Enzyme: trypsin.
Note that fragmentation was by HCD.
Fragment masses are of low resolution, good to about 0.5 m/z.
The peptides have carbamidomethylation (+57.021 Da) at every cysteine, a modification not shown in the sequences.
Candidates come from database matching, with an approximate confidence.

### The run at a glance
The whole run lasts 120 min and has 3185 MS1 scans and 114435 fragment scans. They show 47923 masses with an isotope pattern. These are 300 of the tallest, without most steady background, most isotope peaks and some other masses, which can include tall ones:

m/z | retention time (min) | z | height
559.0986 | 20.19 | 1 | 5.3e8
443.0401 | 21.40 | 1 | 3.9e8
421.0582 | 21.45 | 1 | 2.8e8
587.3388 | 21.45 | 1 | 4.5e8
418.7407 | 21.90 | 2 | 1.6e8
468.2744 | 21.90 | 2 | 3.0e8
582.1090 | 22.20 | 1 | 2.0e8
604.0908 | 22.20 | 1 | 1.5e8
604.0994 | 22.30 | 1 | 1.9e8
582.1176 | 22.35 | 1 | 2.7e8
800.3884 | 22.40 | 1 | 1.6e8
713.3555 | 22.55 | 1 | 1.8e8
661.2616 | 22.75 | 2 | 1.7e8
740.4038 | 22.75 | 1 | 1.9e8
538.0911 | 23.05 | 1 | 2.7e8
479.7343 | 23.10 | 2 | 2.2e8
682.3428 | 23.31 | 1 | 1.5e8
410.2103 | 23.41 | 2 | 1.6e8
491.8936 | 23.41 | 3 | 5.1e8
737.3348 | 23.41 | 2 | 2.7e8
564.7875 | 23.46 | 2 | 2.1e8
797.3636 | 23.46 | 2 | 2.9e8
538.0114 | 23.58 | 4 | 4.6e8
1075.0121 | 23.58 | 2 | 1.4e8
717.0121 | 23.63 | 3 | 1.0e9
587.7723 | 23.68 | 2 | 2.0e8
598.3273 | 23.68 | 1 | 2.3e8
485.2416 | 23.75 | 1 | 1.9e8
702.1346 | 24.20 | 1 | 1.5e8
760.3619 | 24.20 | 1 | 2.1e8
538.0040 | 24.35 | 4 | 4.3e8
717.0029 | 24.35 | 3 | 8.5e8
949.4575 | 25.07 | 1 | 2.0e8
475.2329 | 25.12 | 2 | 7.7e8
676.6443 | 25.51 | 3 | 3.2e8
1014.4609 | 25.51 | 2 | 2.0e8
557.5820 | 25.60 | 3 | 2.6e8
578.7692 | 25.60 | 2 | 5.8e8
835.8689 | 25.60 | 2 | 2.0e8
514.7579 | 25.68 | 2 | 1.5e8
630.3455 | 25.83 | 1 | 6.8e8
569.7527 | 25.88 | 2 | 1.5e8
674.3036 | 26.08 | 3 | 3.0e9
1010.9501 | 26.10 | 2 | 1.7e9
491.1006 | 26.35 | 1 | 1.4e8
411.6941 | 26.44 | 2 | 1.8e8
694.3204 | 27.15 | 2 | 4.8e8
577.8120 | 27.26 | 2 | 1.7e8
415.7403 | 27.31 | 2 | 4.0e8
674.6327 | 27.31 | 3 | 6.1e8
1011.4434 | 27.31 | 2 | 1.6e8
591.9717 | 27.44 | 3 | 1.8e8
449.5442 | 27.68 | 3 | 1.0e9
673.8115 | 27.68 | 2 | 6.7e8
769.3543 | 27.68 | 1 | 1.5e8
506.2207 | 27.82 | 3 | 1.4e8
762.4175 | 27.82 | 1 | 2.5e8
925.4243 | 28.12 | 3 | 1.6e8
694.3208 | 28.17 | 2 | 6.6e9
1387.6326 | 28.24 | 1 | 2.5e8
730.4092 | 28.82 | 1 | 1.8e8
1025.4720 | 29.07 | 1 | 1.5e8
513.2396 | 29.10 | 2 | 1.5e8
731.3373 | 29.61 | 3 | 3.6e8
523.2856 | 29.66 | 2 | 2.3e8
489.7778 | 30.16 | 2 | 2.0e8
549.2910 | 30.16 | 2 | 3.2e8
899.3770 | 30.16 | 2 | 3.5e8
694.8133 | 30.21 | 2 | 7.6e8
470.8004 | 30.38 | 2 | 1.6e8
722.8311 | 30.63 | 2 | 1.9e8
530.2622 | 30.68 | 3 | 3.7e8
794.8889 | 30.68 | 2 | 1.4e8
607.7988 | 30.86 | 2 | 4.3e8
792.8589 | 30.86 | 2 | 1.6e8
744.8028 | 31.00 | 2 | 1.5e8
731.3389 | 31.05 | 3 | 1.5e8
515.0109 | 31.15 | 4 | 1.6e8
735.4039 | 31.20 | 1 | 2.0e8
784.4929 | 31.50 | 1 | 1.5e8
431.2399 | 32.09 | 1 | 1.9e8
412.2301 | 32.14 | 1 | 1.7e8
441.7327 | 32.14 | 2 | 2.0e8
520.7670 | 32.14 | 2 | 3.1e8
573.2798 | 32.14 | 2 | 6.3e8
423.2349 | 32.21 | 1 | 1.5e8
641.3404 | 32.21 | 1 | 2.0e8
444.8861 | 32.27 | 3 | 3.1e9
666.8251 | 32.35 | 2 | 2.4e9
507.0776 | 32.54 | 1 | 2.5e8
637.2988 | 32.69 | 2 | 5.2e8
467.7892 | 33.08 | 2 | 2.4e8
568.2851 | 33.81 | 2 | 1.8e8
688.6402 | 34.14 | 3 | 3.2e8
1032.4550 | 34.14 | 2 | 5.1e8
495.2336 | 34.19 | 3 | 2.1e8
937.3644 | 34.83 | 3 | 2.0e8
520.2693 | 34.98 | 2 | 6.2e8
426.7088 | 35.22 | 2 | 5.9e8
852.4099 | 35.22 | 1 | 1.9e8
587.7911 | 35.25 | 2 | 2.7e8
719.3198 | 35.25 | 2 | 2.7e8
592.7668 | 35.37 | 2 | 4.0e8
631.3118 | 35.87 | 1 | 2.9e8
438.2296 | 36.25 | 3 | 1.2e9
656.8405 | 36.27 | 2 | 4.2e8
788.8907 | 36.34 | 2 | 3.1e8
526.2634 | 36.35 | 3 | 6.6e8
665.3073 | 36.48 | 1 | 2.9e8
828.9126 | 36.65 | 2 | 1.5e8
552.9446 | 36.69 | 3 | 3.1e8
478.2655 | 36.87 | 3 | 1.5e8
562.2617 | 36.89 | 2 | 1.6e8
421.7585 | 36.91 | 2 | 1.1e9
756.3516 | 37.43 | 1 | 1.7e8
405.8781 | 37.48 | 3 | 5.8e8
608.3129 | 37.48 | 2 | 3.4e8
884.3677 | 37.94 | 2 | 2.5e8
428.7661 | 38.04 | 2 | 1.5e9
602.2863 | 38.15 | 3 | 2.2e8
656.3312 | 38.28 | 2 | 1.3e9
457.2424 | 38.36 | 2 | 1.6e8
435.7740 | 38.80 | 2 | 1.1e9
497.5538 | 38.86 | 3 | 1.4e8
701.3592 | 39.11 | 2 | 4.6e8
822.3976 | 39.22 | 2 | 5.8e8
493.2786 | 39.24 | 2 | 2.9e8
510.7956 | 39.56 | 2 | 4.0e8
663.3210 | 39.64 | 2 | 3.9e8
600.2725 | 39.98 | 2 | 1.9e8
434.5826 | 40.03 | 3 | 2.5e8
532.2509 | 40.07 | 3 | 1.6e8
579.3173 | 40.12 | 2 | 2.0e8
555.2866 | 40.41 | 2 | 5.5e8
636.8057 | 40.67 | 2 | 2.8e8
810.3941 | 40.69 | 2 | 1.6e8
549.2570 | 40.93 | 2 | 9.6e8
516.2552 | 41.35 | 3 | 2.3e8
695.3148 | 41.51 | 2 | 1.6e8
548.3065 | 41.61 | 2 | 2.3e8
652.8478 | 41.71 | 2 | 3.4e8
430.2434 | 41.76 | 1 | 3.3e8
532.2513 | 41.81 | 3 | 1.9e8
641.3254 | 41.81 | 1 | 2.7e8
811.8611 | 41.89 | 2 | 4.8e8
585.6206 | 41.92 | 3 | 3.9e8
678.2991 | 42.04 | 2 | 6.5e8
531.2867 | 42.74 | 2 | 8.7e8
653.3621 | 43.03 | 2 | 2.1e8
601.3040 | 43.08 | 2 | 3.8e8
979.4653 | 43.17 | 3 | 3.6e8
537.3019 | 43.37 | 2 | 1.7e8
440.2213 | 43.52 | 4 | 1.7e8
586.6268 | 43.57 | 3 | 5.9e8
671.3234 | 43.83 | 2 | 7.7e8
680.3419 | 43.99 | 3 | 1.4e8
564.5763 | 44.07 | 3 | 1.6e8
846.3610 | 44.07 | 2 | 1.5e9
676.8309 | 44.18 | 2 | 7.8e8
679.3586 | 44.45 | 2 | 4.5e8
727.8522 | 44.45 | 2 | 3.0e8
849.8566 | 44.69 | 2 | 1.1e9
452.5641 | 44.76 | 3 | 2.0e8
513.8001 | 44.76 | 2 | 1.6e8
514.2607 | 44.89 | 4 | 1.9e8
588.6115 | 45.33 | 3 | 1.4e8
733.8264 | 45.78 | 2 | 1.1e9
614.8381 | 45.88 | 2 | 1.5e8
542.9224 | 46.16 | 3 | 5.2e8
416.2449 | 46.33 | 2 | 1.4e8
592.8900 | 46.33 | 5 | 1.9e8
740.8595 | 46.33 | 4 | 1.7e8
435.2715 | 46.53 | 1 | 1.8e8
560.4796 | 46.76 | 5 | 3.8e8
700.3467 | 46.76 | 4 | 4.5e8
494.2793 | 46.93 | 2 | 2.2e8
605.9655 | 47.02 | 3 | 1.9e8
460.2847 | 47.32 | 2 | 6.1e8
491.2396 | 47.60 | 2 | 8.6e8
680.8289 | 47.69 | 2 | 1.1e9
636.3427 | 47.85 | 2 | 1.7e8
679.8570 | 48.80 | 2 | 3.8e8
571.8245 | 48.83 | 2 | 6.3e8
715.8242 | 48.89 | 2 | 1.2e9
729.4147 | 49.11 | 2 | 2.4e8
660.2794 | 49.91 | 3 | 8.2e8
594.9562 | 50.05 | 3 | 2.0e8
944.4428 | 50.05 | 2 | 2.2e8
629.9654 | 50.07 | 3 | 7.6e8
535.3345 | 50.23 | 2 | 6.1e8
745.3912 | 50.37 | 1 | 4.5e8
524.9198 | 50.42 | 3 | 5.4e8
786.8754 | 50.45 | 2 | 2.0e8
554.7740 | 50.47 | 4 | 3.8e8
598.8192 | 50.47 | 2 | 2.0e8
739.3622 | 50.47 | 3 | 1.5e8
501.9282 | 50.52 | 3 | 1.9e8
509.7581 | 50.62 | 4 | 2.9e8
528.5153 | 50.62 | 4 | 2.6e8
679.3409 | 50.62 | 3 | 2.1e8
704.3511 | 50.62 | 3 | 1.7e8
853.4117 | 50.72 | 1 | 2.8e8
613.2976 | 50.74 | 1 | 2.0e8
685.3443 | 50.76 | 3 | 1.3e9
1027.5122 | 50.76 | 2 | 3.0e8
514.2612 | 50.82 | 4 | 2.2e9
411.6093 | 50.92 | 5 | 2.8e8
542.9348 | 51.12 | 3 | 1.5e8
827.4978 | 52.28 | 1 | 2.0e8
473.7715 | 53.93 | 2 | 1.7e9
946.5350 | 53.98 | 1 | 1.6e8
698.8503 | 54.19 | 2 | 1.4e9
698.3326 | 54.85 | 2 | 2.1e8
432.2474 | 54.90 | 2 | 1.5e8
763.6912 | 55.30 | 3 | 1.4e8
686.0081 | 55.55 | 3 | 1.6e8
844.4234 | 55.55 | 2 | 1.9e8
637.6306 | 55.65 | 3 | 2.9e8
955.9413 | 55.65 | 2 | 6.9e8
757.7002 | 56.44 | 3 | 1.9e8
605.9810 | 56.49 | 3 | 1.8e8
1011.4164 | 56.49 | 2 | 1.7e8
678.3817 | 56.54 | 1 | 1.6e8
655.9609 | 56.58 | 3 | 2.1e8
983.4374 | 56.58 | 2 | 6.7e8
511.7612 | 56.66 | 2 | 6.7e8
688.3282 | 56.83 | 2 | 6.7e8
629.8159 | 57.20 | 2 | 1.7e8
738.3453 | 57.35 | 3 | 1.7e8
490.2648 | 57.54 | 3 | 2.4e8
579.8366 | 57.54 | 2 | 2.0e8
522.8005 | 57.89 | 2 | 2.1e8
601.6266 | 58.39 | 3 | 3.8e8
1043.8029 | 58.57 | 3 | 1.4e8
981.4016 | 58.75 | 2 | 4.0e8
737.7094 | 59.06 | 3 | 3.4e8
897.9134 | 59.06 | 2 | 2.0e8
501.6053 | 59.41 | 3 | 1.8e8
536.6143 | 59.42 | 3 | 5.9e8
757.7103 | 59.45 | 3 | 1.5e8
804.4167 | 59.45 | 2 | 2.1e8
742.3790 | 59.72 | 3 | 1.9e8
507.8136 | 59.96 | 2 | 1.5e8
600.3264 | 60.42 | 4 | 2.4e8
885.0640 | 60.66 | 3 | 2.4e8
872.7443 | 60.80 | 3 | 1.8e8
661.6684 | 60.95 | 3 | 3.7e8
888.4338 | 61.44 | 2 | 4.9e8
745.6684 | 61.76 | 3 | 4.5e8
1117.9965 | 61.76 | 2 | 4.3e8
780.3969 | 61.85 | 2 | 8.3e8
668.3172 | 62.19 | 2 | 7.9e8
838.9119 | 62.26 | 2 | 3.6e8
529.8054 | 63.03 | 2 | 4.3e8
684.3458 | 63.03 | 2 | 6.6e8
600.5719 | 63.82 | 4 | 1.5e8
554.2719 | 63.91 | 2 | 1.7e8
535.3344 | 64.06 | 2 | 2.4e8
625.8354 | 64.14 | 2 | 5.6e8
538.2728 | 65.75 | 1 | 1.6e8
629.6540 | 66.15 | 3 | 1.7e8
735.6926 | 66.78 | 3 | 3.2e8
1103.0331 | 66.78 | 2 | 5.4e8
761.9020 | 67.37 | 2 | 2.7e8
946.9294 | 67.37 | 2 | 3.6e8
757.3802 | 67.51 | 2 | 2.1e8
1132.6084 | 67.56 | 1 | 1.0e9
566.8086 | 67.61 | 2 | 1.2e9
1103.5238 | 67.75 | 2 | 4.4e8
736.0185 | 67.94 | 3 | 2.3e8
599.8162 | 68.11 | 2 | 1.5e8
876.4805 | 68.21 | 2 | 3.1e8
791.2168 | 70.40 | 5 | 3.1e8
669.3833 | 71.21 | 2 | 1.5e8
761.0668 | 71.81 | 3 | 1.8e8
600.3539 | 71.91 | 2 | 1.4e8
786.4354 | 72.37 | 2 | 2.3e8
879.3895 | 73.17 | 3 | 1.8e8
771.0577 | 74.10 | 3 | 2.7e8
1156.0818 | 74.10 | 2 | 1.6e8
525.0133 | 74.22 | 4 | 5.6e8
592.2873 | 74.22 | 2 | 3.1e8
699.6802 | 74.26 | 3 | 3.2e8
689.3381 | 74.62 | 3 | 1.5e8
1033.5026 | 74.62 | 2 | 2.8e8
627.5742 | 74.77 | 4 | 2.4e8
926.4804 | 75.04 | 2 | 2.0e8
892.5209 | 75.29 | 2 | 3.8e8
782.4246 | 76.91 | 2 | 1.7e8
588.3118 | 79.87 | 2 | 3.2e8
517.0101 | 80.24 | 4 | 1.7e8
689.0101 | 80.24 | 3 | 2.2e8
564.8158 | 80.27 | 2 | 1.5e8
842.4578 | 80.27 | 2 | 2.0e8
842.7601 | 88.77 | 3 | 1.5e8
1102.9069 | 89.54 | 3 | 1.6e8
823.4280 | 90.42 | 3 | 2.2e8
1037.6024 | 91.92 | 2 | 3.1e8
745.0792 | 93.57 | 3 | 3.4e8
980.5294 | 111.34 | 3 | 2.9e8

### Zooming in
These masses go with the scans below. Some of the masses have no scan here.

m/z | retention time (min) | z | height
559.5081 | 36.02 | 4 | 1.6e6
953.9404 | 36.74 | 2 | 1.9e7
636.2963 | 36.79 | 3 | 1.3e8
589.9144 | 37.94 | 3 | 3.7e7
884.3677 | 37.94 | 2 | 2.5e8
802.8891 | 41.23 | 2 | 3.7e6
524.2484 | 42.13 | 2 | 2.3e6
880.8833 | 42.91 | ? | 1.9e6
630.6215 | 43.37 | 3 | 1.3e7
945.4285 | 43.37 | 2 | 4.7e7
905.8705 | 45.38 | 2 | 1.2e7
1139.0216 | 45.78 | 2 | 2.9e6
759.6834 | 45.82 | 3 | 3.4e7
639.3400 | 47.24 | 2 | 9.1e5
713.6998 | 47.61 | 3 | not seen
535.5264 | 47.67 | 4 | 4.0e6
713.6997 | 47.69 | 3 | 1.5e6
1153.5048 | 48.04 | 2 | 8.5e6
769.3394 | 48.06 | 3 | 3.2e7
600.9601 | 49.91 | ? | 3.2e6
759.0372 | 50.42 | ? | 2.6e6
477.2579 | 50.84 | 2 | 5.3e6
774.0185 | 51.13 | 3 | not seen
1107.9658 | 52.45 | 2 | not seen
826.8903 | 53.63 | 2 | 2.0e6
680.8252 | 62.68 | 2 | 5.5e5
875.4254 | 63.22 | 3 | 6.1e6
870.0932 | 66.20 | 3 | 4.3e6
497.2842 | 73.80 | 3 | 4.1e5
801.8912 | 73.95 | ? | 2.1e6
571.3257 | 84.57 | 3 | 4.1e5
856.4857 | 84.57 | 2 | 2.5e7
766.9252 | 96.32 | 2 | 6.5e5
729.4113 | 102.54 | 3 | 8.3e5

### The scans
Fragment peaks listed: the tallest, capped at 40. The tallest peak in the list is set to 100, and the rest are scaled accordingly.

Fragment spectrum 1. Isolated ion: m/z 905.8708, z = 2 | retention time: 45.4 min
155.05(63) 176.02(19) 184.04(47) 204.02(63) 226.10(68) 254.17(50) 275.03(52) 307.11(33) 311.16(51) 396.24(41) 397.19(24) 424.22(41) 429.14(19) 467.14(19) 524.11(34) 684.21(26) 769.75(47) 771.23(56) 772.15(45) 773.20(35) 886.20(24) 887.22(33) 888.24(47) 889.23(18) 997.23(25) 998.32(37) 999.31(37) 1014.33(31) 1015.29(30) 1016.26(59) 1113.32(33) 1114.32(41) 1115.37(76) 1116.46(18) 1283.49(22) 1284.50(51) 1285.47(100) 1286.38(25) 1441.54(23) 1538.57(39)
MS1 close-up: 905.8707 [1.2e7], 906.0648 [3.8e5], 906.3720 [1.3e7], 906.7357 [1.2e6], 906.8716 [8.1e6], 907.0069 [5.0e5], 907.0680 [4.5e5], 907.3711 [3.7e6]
Assignments:
b1 204.02
y6 771.23
b2 275.03
y4 524.11
y9 1113.32
y2 307.11
y8 1014.33
y5 684.21
y8-NH3 997.23
y7 886.20
y11 1283.49
y3 467.14
b4 429.14
a1 176.02
Sequence: (+43.01)-CAPGVGLVQDSCGCCK
Certainty: 0.90
Other possibilities: none

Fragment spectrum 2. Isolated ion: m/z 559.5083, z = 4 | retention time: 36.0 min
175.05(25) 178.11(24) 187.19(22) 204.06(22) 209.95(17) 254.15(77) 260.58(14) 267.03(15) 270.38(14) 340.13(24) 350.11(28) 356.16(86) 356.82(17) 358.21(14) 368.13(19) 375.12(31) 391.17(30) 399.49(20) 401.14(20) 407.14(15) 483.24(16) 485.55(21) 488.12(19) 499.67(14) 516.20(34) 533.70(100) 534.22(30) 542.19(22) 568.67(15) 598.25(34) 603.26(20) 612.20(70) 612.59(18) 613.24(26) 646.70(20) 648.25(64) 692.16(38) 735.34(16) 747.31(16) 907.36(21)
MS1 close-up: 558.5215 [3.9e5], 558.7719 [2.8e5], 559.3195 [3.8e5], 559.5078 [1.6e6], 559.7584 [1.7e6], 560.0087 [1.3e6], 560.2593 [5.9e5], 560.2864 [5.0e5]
Assignments: none
Sequence: unassigned

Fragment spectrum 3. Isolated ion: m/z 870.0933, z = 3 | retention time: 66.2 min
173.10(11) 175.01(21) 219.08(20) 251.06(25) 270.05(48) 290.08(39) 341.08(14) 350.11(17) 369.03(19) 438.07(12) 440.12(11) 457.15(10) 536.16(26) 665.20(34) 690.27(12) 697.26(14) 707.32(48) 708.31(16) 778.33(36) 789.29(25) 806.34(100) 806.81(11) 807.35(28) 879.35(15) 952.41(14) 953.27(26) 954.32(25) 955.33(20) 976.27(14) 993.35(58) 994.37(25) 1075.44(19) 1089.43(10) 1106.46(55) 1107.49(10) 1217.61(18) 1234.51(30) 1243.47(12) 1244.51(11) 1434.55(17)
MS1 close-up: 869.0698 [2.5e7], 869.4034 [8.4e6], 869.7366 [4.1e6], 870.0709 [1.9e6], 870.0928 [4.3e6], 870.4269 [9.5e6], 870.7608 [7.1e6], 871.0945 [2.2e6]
Assignments:
b7 806.34
y8 993.35
y9 1106.46
b6 707.32
y2 290.08
y6 778.33
y5 665.20
y10 1234.51
y4 536.16
y8+i 994.37
b7-NH3 789.29
b2 251.06
y1 175.01
b10 1075.44
b22^2 1217.61
y12 1434.55
b3 350.11
b6+i 708.31
y7 879.35
y8-NH3 976.27
b6-NH3 690.27
b12-H2O 1243.47
y7^2 440.12
b12-H2O+i 1244.51
y9+i 1107.49
y9-NH3 1089.43
Sequence: LHVNNEVPGDVSLQLNTLEMDDR
Certainty: 0.99
Other possibilities: none

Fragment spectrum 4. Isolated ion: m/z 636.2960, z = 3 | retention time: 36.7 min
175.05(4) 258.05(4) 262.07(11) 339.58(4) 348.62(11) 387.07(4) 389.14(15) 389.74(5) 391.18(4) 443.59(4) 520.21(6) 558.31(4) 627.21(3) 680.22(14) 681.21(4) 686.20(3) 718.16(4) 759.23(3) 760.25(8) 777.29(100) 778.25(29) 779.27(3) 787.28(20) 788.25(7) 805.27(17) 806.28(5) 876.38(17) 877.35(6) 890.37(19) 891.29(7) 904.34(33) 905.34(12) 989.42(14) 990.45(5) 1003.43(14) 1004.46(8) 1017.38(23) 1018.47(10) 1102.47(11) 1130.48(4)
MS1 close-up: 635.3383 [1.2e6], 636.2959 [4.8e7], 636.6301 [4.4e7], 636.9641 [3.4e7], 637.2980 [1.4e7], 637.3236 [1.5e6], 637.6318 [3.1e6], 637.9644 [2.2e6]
Assignments:
y6 777.29
b8 904.34
y6+i 778.25
b9 1017.38
b7-H2O 787.28
y7 890.37
b7 805.27
a8 876.38
y6^2 389.14
a9 989.42
y5 680.22
y8 1003.43
b8+i 905.34
y9 1102.47
y2 262.07
b9+i 1018.47
y8+i 1004.46
y6-NH3 760.25
y7+i 891.29
y4 520.21
b7+i 806.28
y5+i 681.21
y1 175.05
y3 391.18
b10 1130.48
b5 558.31
b6 718.16
y6-H2O 759.23
Sequence: QRGESCSVLLPCEESR
Certainty: 0.99
Other possibilities: none

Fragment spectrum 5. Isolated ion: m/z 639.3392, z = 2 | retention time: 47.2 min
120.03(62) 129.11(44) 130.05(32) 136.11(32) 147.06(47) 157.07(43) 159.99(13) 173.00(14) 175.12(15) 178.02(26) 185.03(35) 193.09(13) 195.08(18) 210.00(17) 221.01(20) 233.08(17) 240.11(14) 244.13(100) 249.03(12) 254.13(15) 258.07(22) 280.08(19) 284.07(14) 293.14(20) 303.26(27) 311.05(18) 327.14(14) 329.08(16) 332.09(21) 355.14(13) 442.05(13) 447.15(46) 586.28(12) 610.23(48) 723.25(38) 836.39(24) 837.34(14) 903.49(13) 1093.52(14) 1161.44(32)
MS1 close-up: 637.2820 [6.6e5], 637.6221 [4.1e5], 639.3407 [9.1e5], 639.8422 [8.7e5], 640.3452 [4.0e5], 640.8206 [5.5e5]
Assignments:
a3 244.13
y5 610.23
y1 147.06
y4 447.15
y1-H2O 129.11
a2 157.07
y6 723.25
b2 185.03
imm. Y 136.11
y7 836.39
y2-NH3 258.07
y3 332.09
b4-H2O 311.05
b4 329.08
b3-H2O 254.13
y7+i 837.34
y10 1093.52
b5 442.05
Sequence: SPSGLLLYN(+0.98)GQK
Certainty: 0.98
Other possibilities: none

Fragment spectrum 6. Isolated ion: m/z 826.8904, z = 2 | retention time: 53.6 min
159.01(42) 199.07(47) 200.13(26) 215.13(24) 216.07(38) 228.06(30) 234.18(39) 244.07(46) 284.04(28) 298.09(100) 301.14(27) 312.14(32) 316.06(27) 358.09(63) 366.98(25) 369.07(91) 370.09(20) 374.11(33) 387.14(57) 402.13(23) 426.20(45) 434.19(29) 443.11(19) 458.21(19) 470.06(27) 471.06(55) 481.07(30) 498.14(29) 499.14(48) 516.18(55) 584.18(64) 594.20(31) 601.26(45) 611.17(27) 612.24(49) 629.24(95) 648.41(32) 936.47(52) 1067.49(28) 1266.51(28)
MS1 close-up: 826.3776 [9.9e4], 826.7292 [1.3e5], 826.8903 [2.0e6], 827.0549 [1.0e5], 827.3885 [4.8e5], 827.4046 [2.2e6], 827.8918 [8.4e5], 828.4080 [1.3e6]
Assignments:
b3-H2O 298.09
b4-H2O 369.07
b4 387.14
y8 936.47
y2 234.18
y6 648.41
y4 434.19
y9 1067.49
y11 1266.51
b3 316.06
b2 215.13
b5 458.21
Sequence: (+43.01)-GNTAAQMCQTLSLSK
Certainty: 0.90
Other possibilities: none

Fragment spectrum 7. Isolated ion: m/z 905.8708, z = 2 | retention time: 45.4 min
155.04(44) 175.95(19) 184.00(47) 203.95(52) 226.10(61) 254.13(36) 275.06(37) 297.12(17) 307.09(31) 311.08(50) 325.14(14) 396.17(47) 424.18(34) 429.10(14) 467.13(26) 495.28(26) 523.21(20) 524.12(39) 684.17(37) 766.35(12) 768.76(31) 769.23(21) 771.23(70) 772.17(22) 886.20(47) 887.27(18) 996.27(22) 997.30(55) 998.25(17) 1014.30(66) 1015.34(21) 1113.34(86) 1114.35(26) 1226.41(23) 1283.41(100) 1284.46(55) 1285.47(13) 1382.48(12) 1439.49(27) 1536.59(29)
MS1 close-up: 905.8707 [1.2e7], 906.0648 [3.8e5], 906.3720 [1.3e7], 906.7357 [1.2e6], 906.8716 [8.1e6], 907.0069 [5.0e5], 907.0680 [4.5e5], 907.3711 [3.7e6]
Same precursor as scan 1 and at about the same time. Recurring here: that scan's y3, y4, y5, y6, y7, y8, y9 and y11.
Assignments:
y11 1283.41
y9 1113.34
y6 771.23
y8 1014.30
y11+i 1284.46
y8-NH3 997.30
b1 203.95
y7 886.20
y4 524.12
b2 275.06
y5 684.17
y2 307.09
y14^2 768.76
y14 1536.59
y13 1439.49
y9+i 1114.35
y3 467.13
y10 1226.41
y6+i 772.17
y8-H2O 996.27
y8+i 1015.34
a1 175.95
y7+i 887.27
y8-NH3+i 998.25
b4 429.10
y12 1382.48
Sequence: (+43.01)-CAPGVGLVQDSCGCCK
Certainty: 0.85
Other possibilities: none of these - 0.15

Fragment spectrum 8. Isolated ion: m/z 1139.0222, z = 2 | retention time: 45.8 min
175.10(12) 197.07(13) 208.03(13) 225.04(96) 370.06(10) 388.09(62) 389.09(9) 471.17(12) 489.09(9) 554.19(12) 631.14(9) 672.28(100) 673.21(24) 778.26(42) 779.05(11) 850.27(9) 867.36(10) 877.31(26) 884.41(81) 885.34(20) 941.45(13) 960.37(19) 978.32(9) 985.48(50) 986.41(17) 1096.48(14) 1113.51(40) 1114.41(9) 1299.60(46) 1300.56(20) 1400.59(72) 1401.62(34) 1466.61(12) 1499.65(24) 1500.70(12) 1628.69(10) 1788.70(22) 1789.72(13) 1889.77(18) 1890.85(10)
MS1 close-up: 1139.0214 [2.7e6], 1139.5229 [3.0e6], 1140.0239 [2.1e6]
Assignments:
y6 672.28
b2 225.04
y8 884.41
y12 1400.59
b3 388.09
y9 985.48
y11 1299.60
b6 778.26
y10 1113.51
y12+i 1401.62
b7 877.31
y6+i 673.21
y13 1499.65
y15 1788.70
y8+i 885.34
y11+i 1300.56
b8-H2O 960.37
y16 1889.77
y9+i 986.41
y10-NH3 1096.48
y15+i 1789.72
a2 197.07
b2-NH3 208.03
y1 175.10
y13+i 1500.70
b4-H2O 471.17
y8-NH3 867.36
y14 1628.69
y16+i 1890.85
b3-H2O 370.06
b4 489.09
b3+i 389.09
y10+i 1114.41
b8 978.32
b5-H2O 631.14
Sequence: SHYTCEVTWQTPDGNQVVR
Certainty: 0.99
Other possibilities: none

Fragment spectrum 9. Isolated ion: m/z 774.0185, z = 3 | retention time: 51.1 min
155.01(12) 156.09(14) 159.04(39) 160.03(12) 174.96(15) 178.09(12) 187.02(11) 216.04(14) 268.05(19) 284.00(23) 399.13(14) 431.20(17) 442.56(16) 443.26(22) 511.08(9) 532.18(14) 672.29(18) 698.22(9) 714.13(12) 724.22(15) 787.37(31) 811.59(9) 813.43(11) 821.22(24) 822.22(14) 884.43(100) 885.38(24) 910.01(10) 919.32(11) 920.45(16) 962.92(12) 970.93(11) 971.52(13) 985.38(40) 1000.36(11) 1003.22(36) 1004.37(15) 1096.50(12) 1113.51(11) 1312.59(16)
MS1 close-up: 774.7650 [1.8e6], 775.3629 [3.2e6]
Compared with scan 8, this peptide measures about 43.00 Da heavier. The peaks in common include that scan's y1, y6, y8, y9 and y10. Shifted by that mass: scan 8's b2 to 268.05, b3 to 431.20, b4 to 532.18, b6 to 821.22, b7 to 920.45.
Assignments:
y8 884.43
y9 985.38
imm. W 159.04
y7 787.37
y8+i 885.38
b6 821.22
b2 268.05
y6 672.29
b3 431.20
b7 920.45
y1 174.96
b6+i 822.22
b3^2 216.04
b4 532.18
y10-NH3 1096.50
y3^2 187.02
y10 1113.51
b8^2 511.08
Sequence: (+43.01)-SHYTCEVTWQTPDGNQVVR
Certainty: 0.85
Other possibilities: none of these - 0.15

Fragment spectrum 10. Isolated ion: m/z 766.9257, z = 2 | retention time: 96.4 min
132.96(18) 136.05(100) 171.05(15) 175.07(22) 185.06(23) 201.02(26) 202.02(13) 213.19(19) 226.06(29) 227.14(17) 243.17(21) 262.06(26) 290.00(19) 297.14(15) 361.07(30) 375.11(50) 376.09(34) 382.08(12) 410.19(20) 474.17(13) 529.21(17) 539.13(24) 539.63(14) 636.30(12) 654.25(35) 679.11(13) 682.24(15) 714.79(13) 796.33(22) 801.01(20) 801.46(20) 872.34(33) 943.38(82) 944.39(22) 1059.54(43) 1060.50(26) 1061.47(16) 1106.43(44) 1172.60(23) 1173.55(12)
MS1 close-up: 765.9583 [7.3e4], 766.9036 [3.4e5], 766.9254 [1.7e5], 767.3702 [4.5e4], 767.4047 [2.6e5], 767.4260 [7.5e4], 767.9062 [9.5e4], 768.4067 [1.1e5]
Assignments:
y10 1059.54
b3 361.07
y10+i 1060.50
y2 or a2 262.06
y11 1172.60
y1 175.07
b2 290.00
b4 474.17
y11+i 1173.55
Sequence: (+43.01)-VFALSANLIAIDSR
Certainty: 0.40
Other possibilities: none of these - 0.60

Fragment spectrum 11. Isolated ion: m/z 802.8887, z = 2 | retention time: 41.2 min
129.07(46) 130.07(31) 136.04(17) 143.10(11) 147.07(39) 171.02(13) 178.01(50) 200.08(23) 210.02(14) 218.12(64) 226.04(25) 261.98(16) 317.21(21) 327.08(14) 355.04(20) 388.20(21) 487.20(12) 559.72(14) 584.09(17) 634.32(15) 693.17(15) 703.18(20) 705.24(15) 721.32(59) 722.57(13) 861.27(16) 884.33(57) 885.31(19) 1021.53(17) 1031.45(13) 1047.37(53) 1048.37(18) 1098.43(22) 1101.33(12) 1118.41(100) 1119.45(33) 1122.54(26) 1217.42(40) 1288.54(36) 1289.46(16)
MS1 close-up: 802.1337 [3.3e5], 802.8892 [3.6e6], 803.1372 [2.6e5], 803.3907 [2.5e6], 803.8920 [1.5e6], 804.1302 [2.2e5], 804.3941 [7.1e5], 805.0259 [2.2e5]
Assignments:
b9 1118.41
y2 218.12
y7 or b6 721.32
b7 or y8 884.33
b8 1047.37
y1-H2O 129.07
b10 1217.42
y1 147.07
b11 1288.54
b9+i 1119.45
y10 1122.54
y2-H2O 200.08
y3 317.21
y4 388.20
b3 355.04
b6-H2O 703.18
b8+i 1048.37
b5 584.09
y9 1021.53
imm. Y 136.04
b11+i 1289.46
a6 693.17
a3 327.08
b9^2 559.72
y13-H2O^2 722.57
y5 487.20
b9-NH3 1101.33
Sequence: (+27.99)-DNPQTHYYAVAVAK
Certainty: 0.65
Other possibilities: none of these - 0.35

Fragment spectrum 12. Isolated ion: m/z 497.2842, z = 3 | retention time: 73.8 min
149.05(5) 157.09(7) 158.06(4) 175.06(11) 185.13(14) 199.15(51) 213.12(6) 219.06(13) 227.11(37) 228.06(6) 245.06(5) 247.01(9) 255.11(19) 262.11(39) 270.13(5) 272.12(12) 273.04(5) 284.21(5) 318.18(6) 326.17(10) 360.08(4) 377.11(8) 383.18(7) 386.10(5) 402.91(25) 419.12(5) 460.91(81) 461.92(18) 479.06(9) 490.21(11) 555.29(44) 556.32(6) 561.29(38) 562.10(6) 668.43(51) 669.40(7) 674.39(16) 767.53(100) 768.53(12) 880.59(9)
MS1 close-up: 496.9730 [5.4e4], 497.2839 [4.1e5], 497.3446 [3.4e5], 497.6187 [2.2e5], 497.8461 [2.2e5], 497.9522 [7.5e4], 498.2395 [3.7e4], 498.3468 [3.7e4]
Assignments:
y2 262.11
y5 561.29
y6 674.39
a2 219.06
y4 490.21
y1 175.06
b2 247.01
y3 377.11
y1-H2O 157.09
b3 318.18
y5+i 562.10
y2-NH3 245.06
y3-NH3 360.08
Sequence: VFALSANLIAIDSR
Certainty: 0.99
Other possibilities: none

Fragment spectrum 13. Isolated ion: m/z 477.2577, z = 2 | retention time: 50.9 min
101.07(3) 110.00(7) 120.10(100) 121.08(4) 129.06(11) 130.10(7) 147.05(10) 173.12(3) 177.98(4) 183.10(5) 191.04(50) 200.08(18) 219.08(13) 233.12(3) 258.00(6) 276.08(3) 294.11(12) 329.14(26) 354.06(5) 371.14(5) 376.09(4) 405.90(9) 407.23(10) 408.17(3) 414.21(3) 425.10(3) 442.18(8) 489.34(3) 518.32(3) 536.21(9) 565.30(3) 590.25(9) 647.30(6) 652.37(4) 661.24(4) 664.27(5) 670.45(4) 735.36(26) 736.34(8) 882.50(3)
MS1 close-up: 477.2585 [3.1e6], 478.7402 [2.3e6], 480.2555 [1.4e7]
Assignments:
imm. F 120.10
a2 191.04
y6 735.36
b2 219.08
y2 294.11
y1-H2O 129.06
y1 147.05
y3 407.23
y4 536.21
y7^2 442.18
y6+i 736.34
y5-NH3 647.30
y5 664.27
y3+i 408.17
y7 882.50
y2-H2O 276.08
y4-H2O 518.32
Sequence: AFAQELFK
Certainty: 0.99
Other possibilities: none

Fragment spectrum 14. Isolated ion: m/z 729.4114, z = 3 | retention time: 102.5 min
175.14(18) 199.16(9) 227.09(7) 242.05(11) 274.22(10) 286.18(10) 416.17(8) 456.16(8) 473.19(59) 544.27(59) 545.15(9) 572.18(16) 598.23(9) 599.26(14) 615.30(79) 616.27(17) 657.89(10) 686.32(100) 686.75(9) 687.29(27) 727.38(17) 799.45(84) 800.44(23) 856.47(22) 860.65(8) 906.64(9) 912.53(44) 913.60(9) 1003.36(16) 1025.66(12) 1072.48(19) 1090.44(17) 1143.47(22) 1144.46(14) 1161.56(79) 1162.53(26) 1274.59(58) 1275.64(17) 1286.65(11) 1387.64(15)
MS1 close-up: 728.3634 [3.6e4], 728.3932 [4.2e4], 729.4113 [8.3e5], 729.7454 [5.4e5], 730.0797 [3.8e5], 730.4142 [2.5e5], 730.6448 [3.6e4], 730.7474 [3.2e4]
Assignments:
y7 686.32
y8 799.45
y6 615.30
b10 1161.56
y5 544.27
y4 473.19
b11 1274.59
y9 912.53
b10+i 1162.53
y8+i 800.44
b7 856.47
b10-H2O 1143.47
b9-H2O 1072.48
y1 175.14
b6 727.38
y6+i 616.27
b11+i 1275.64
b9 1090.44
b8 1003.36
b12 1387.64
b5 599.26
b10-H2O+i 1144.46
y10 1025.66
b2 242.05
y2-NH3 286.18
y5+i 545.15
y9+i 913.60
y17-H2O^2 906.64
y6-NH3 598.23
y4-NH3 456.16
y3 416.17
Sequence: KLDELQEFSAIILAAAGLQR
Certainty: 0.99
Other possibilities: none

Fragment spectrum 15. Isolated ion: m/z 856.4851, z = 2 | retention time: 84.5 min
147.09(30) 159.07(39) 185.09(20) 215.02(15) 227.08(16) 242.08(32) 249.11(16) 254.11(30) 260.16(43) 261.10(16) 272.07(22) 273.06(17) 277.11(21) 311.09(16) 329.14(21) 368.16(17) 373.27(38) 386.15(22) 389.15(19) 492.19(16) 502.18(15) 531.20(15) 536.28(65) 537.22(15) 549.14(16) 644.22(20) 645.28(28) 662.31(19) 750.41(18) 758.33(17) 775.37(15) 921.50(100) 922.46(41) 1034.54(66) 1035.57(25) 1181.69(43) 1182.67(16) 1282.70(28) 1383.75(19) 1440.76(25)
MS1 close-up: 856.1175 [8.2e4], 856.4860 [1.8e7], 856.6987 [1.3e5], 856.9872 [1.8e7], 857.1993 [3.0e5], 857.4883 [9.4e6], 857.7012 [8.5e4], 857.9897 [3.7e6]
Assignments:
y8 921.50
y9 1034.54
y4 536.28
y10 1181.69
y2 260.16
y8+i 922.46
b2 159.07
y3 373.27
y2-H2O 242.08
y1 147.09
b3-H2O 254.11
y11 1282.70
y13 1440.76
y9+i 1035.57
b3 272.07
b4 329.14
y12 1383.75
y6 750.41
b4-H2O 311.09
y10+i 1182.67
y4+i 537.22
b6 531.20
Sequence: SAIGTTFLGNTIYLLK
Certainty: 0.99
Other possibilities: none

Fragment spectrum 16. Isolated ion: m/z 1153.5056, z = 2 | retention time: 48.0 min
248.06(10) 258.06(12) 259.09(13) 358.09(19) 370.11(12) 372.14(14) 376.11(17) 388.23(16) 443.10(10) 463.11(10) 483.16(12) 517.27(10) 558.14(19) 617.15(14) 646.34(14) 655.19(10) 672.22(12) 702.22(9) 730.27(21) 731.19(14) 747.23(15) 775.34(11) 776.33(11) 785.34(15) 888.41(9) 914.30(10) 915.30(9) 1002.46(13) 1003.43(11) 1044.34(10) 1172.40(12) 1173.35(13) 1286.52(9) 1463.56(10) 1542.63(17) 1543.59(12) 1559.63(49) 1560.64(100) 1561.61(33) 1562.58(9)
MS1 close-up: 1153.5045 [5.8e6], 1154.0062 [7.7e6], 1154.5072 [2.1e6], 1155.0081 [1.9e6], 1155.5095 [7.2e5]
Assignments:
y13 1559.63
b7-NH3 730.27
b3-H2O 358.09
y13-NH3 1542.63
b3 376.11
y3 388.23
b7 747.23
y5 646.34
b6-NH3 617.15
y8 1002.46
b11-NH3 1172.40
y13-NH3+i 1543.59
y2-NH3 258.06
y6 775.34
b10-NH3 1044.34
y4 517.27
b4 463.11
b2 248.06
y7 888.41
b12-H2O 1286.52
Sequence: CSQSGNLPGCQDNLEEELQK
Certainty: 0.99
Other possibilities: none

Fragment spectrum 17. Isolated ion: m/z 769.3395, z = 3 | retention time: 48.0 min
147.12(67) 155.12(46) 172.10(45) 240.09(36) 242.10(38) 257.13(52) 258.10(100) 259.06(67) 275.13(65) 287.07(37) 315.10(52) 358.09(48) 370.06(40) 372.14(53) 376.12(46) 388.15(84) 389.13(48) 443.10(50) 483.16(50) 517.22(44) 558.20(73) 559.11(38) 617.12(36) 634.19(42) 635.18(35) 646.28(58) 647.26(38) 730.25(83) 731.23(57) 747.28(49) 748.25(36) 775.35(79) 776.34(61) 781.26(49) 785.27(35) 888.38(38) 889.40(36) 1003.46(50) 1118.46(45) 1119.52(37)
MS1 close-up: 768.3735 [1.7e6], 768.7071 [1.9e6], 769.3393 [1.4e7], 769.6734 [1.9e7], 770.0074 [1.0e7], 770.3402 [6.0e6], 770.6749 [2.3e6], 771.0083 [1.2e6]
Same neutral mass as scan 16, in a different charge state and at about the same time. Shared peaks include that scan's b3, b7, y3, y4, y5, y6 and y7.
Assignments:
y3 388.15
y6 775.35
y1 147.12
y2 275.13
y5 646.28
y2-H2O 257.13
b7 747.28
b3-H2O 358.09
b3 376.12
y4 517.22
b6 634.19
y7 888.38
Sequence: CSQSGNLPGCQDNLEEELQK
Certainty: 0.99
Other possibilities: none

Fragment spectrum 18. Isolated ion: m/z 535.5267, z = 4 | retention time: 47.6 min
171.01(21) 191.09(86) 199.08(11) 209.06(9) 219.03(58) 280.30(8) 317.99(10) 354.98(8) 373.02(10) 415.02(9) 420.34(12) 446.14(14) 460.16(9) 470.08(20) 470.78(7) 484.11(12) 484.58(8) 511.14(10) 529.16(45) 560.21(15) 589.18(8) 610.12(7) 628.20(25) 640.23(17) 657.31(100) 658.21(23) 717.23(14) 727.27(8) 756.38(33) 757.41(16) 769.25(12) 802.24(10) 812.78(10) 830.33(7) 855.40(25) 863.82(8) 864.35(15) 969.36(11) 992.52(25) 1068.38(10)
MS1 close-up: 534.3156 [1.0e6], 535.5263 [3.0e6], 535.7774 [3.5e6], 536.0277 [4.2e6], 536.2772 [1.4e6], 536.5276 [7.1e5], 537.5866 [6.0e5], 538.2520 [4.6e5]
Assignments:
y5 657.31
a2 191.09
b2 219.03
y6 756.38
y7 855.40
y8 992.52
y5-NH3 640.23
y6+i 757.41
y4 560.21
y3-NH3 446.14
y13^2 812.78
b3 317.99
Sequence: AFVPTCTEQIHVVPPCRK
Certainty: 0.99
Other possibilities: none

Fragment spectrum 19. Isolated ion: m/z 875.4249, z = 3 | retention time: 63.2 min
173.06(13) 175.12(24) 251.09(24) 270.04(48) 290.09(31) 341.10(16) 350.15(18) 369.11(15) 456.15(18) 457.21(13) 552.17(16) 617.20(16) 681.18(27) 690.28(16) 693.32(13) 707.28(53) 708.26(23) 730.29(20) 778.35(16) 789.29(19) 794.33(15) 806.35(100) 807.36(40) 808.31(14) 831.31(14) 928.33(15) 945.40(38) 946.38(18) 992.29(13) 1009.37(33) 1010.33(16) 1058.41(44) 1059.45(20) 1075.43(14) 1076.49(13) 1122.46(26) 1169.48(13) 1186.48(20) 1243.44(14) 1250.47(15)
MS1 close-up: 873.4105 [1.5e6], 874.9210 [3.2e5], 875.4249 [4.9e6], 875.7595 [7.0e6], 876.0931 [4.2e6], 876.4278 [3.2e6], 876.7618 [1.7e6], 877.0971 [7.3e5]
Relative to scan 3, this peptide measures about 15.99 Da heavier. The peaks in common include scan 3's b2, b3, b6, b7, b10, y1 and y2. Moved by the same mass: that scan's y4 to 552.17, y5 to 681.18, y6 to 794.33, y8 to 1009.37, y9 to 1122.46.
Assignments:
b7 806.35
b6 707.28
b10-NH3 1058.41
b7+i 807.36
y8 1009.37
y2 290.09
y5 681.18
y9 1122.46
b2 251.09
y1 175.12
b6+i 708.26
b10-NH3+i 1059.45
b7-NH3 789.29
b3 350.15
y5^2 341.10
a7 778.35
y4 552.17
y8+i 1010.33
b6-NH3 690.28
y6 794.33
y10 1250.47
b10 1075.43
y8-NH3 992.29
Sequence: LHVNNEVPGDVSLQLNTLEM(+15.99)DDR
Certainty: 0.99
Other possibilities: none

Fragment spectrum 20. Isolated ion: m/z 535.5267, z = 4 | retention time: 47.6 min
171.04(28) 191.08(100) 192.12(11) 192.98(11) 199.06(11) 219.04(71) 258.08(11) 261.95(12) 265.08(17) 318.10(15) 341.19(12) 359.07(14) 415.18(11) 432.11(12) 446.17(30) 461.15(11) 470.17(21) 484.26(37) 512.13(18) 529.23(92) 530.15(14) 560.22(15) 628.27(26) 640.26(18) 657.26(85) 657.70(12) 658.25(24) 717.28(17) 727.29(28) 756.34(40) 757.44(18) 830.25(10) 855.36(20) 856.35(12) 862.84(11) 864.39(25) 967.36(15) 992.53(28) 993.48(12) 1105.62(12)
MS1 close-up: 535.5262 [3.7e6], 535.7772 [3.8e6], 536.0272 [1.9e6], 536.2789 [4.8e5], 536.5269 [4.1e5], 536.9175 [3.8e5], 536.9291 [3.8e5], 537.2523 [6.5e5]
The same precursor as scan 18 and at about the same time. Shared peaks include that scan's b2, b3, y4, y5, y6, y7 and y8.
Assignments:
a2 191.08
y5 657.26
b2 219.04
y6 756.34
y3-NH3 446.17
y8 992.53
y7 855.36
y5-NH3 640.26
y6+i 757.44
y4 560.22
b3 318.10
y7+i 856.35
y9 1105.62
y8+i 993.48
y14^2 862.84
b4 415.18
Sequence: AFVPTCTEQIHVVPPCRK
Certainty: 0.99
Other possibilities: none

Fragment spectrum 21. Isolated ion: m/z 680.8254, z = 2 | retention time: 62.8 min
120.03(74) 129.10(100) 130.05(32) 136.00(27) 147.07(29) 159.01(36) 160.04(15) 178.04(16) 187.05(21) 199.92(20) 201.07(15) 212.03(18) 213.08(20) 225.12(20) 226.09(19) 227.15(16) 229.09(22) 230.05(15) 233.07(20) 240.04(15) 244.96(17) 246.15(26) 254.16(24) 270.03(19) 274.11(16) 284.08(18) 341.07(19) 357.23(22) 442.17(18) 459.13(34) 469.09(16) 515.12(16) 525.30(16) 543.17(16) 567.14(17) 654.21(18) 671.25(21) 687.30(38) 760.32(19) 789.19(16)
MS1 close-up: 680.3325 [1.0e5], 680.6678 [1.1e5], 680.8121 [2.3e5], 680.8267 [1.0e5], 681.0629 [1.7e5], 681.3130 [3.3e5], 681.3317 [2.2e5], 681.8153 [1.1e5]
Assignments:
y1-H2O 129.10
imm. F 120.03
y1 147.07
y2 246.15
b3 357.23
b2 229.09
b2-NH3 212.03
Sequence: (+43.01)-QGQHFCGGSLVK
Certainty: 0.35
Other possibilities: none of these - 0.65

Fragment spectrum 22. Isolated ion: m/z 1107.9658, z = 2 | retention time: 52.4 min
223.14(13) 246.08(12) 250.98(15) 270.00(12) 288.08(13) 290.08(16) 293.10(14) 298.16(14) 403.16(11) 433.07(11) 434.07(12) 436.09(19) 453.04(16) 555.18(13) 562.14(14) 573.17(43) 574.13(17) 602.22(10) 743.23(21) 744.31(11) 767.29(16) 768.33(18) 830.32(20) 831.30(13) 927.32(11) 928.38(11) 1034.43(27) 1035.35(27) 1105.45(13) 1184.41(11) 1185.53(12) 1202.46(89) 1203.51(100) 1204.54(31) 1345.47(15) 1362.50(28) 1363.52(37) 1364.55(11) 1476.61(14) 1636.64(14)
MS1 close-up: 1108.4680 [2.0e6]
Assignments:
y11 1202.46
y4 573.17
y12 1362.50
y9 1034.43
y6 743.23
y7 830.32
y3 436.09
y4+i 574.13
y12-NH3 1345.47
b5-H2O 562.14
b3 288.08
y7+i 831.30
y4-H2O 555.18
y10 1105.45
b3-H2O 270.00
b4-NH3 434.07
y11-NH3 1185.53
y6+i 744.31
b4-H2O 433.07
y11-H2O 1184.41
y11^2 602.22
Sequence: EASYECLCPAGFSGLHCEK
Certainty: 0.99
Other possibilities: none

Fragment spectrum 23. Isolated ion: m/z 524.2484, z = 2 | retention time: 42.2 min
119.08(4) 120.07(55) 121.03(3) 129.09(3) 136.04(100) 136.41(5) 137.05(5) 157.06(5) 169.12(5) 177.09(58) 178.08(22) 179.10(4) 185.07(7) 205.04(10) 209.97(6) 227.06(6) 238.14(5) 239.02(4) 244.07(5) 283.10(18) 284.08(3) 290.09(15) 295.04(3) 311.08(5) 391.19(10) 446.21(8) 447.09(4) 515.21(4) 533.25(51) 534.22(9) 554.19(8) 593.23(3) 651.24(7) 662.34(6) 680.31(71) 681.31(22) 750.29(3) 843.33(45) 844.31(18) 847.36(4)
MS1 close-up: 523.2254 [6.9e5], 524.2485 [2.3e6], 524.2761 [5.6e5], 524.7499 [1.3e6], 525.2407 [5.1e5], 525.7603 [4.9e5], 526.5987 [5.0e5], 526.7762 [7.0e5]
Assignments:
imm. Y 136.04
y6 680.31
a2 177.09
imm. F 120.07
y5 533.25
y7 843.33
y6+i 681.31
y7+i 844.31
y3 290.09
b2 205.04
y5+i 534.22
y4 446.21
y6-H2O 662.34
Sequence: GFYFSRPSS
Certainty: 0.99
Other possibilities: none

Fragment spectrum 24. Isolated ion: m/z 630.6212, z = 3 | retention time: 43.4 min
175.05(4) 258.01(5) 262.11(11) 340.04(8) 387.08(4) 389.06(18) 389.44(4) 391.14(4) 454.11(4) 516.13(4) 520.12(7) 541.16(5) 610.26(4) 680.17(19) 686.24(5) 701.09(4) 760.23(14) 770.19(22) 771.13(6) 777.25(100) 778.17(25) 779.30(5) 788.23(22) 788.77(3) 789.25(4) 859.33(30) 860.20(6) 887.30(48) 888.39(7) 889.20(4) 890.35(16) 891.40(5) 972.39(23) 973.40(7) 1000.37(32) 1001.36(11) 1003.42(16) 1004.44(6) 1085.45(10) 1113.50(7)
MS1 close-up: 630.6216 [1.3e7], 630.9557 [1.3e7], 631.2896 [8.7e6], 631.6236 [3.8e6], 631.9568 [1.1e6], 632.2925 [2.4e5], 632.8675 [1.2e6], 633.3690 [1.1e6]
Compared with scan 4, this peptide measures about 17.02 Da lighter. Recurring here: that scan's y2, y3, y4, y5, y6, y6^2, y7 and y8. Shifted by that mass: that scan's b5 to 541.16, b6 to 701.09, b7 to 788.23, b8 to 887.30, b9 to 1000.37.
Assignments:
y6 777.25
b8 887.30
b9 1000.37
a8 859.33
y6+i 778.17
a9 972.39
b7 788.23
b7-H2O 770.19
y5 680.17
y6^2 389.06
y7 890.35
y8 1003.42
y6-NH3 or a7 760.23
b9+i 1001.36
y2 262.11
y9-NH3 or a10 1085.45
b10 1113.50
b8+i 888.39
y4 520.12
y8+i 1004.44
b5 541.16
y7+i 891.40
b12^2 686.24
y3 391.14
b4 454.11
b6 701.09
y1 175.05
Sequence: (-17.03)-QRGESCSVLLPCEESR
Certainty: 0.99
Other possibilities: none

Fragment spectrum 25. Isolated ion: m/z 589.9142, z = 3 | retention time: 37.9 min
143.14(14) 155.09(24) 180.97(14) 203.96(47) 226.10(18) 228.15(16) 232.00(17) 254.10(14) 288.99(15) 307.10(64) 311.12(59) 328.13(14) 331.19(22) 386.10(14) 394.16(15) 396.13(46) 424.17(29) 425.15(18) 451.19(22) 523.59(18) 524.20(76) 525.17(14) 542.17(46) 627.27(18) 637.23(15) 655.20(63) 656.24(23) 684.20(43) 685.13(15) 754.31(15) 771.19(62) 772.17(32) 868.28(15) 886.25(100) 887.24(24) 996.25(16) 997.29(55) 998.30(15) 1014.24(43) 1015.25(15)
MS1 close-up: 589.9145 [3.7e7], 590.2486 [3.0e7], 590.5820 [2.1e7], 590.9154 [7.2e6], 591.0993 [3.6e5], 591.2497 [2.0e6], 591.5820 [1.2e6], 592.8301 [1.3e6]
Against scan 1, the neutral mass is about 43.01 Da lighter. The peaks in common include scan 1's y2, y4, y5, y6, y7 and y8. Shifted by that mass: that scan's b2 to 232.00, b4 to 386.10.
Assignments:
y7 886.25
y4 524.20
y2 307.10
b7 655.20
y6 771.19
b3-H2O 311.12
b10 or y8-NH3 997.29
a2 203.96
b6 542.17
y5 684.20
y8 1014.24
y6+i 772.17
y7+i 887.24
b7+i 656.24
a7 627.27
b2 232.00
y8-H2O 996.25
b7-H2O 637.23
b8 754.31
y2-H2O 288.99
y7-H2O 868.28
y5+i 685.13
y8+i 1015.25
y4+i 525.17
b4 386.10
b7^2 328.13
Sequence: CAPGVGLVQDSCGCCK
Certainty: 0.99
Other possibilities: none

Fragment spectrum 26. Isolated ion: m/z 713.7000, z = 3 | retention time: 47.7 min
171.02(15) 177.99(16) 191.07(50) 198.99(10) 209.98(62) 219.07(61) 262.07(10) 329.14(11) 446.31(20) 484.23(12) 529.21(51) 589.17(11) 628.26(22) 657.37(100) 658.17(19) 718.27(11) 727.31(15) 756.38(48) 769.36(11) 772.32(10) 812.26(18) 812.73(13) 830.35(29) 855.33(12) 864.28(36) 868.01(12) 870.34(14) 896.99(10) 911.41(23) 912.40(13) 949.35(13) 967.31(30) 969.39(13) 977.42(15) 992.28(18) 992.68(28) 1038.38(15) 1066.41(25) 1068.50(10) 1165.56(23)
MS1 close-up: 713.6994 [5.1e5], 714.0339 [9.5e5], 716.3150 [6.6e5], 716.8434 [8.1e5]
Same neutral mass as scan 18, in a different charge state and at about the same time. Recurring here: scan 18's b2, y5, y6 and y7.
Assignments:
y5 657.37
b2 219.07
a2 191.07
y6 756.38
b15-NH3^2 or b15-H2O^2 830.35
y15^2 911.41
y13^2 812.26
y7 855.33
y5^2 329.14
Sequence: AFVPTCTEQIHVVPPCRK
Certainty: 0.90
Other possibilities: none

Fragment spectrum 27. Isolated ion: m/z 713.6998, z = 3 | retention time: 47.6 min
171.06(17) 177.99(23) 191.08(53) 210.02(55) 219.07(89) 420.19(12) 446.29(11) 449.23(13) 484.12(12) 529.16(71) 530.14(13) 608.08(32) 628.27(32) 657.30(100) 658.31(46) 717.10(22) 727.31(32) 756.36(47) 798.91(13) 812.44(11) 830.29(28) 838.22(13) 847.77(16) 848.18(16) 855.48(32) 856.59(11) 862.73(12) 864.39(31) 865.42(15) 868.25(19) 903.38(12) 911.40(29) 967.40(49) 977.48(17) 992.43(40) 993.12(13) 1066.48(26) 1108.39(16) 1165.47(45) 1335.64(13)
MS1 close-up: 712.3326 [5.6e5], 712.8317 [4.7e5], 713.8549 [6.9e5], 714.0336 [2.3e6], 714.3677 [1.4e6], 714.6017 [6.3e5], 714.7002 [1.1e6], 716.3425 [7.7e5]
Same neutral mass as scan 18, in a different charge state and at about the same time. The peaks in common include scan 18's b2, y5, y6, y7, y8 and y13^2.
Assignments:
y5 657.30
b2 219.07
a2 191.08
y6 756.36
y5+i 658.31
y8 992.43
y15^3 608.08
y7 855.48
y15^2 911.40
b15-H2O^2 or b15-NH3^2 830.29
y14^2 862.73
y7+i 856.59
y13^2 812.44
Sequence: AFVPTCTEQIHVVPPCRK
Certainty: 0.90
Other possibilities: none

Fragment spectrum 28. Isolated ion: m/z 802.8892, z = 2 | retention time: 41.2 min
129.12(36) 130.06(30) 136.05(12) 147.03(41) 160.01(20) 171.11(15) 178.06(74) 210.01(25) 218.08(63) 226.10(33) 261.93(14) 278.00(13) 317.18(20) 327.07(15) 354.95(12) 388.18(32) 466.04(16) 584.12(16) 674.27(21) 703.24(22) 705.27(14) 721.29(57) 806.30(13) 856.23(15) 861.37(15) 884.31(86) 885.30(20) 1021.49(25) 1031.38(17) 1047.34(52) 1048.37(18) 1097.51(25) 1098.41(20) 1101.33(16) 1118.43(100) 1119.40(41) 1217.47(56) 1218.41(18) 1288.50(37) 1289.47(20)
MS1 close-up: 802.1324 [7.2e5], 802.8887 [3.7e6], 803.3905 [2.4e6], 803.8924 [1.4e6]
Assignments:
b9 1118.43
b7 or y8 884.31
y2 218.08
y7 or b6 721.29
b10 1217.47
b8 1047.34
y1 147.03
b9+i 1119.40
b11 1288.50
y1-H2O 129.12
y4 388.18
y9 1021.49
b6-H2O 703.24
y12^2 674.27
y3 317.18
b11+i 1289.47
b10+i 1218.41
b8+i 1048.37
b5 584.12
b9-NH3 1101.33
b4-NH3 466.04
a3 327.07
imm. Y 136.05
b3 354.95
Sequence: (+27.99)-DNPQTHYYAVAVAK
Certainty: 0.80
Other possibilities: none of these - 0.20

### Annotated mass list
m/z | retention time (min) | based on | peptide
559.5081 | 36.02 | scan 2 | not assigned
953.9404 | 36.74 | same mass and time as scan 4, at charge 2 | QRGESCSVLLPCEESR
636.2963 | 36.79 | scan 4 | QRGESCSVLLPCEESR
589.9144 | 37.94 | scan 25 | CAPGVGLVQDSCGCCK
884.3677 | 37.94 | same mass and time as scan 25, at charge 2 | CAPGVGLVQDSCGCCK
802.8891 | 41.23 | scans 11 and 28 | (+27.99)-DNPQTHYYAVAVAK (uncertain)
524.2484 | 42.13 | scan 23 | GFYFSRPSS
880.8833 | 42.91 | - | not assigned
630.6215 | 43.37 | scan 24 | (-17.03)-QRGESCSVLLPCEESR
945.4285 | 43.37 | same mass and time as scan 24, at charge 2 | (-17.03)-QRGESCSVLLPCEESR
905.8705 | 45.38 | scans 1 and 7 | (+43.01)-CAPGVGLVQDSCGCCK
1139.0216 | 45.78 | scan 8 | SHYTCEVTWQTPDGNQVVR
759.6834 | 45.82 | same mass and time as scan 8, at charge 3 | SHYTCEVTWQTPDGNQVVR
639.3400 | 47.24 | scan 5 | SPSGLLLYN(+0.98)GQK
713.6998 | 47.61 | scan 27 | AFVPTCTEQIHVVPPCRK
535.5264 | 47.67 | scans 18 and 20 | AFVPTCTEQIHVVPPCRK
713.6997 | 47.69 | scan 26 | AFVPTCTEQIHVVPPCRK
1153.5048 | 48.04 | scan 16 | CSQSGNLPGCQDNLEEELQK
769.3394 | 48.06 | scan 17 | CSQSGNLPGCQDNLEEELQK
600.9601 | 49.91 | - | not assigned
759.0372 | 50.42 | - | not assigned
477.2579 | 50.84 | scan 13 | AFAQELFK
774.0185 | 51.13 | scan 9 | (+43.01)-SHYTCEVTWQTPDGNQVVR
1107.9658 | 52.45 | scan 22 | EASYECLCPAGFSGLHCEK
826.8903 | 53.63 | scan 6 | (+43.01)-GNTAAQMCQTLSLSK
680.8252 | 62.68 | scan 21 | (+43.01)-QGQHFCGGSLVK (only a guess)
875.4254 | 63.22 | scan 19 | LHVNNEVPGDVSLQLNTLEM(+15.99)DDR
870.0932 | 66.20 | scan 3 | LHVNNEVPGDVSLQLNTLEMDDR
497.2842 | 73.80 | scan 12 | VFALSANLIAIDSR
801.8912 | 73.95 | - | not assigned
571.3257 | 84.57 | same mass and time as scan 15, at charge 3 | SAIGTTFLGNTIYLLK
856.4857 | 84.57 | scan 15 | SAIGTTFLGNTIYLLK
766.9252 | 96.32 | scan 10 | (+43.01)-VFALSANLIAIDSR (only a guess)
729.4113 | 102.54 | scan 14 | KLDELQEFSAIILAAAGLQR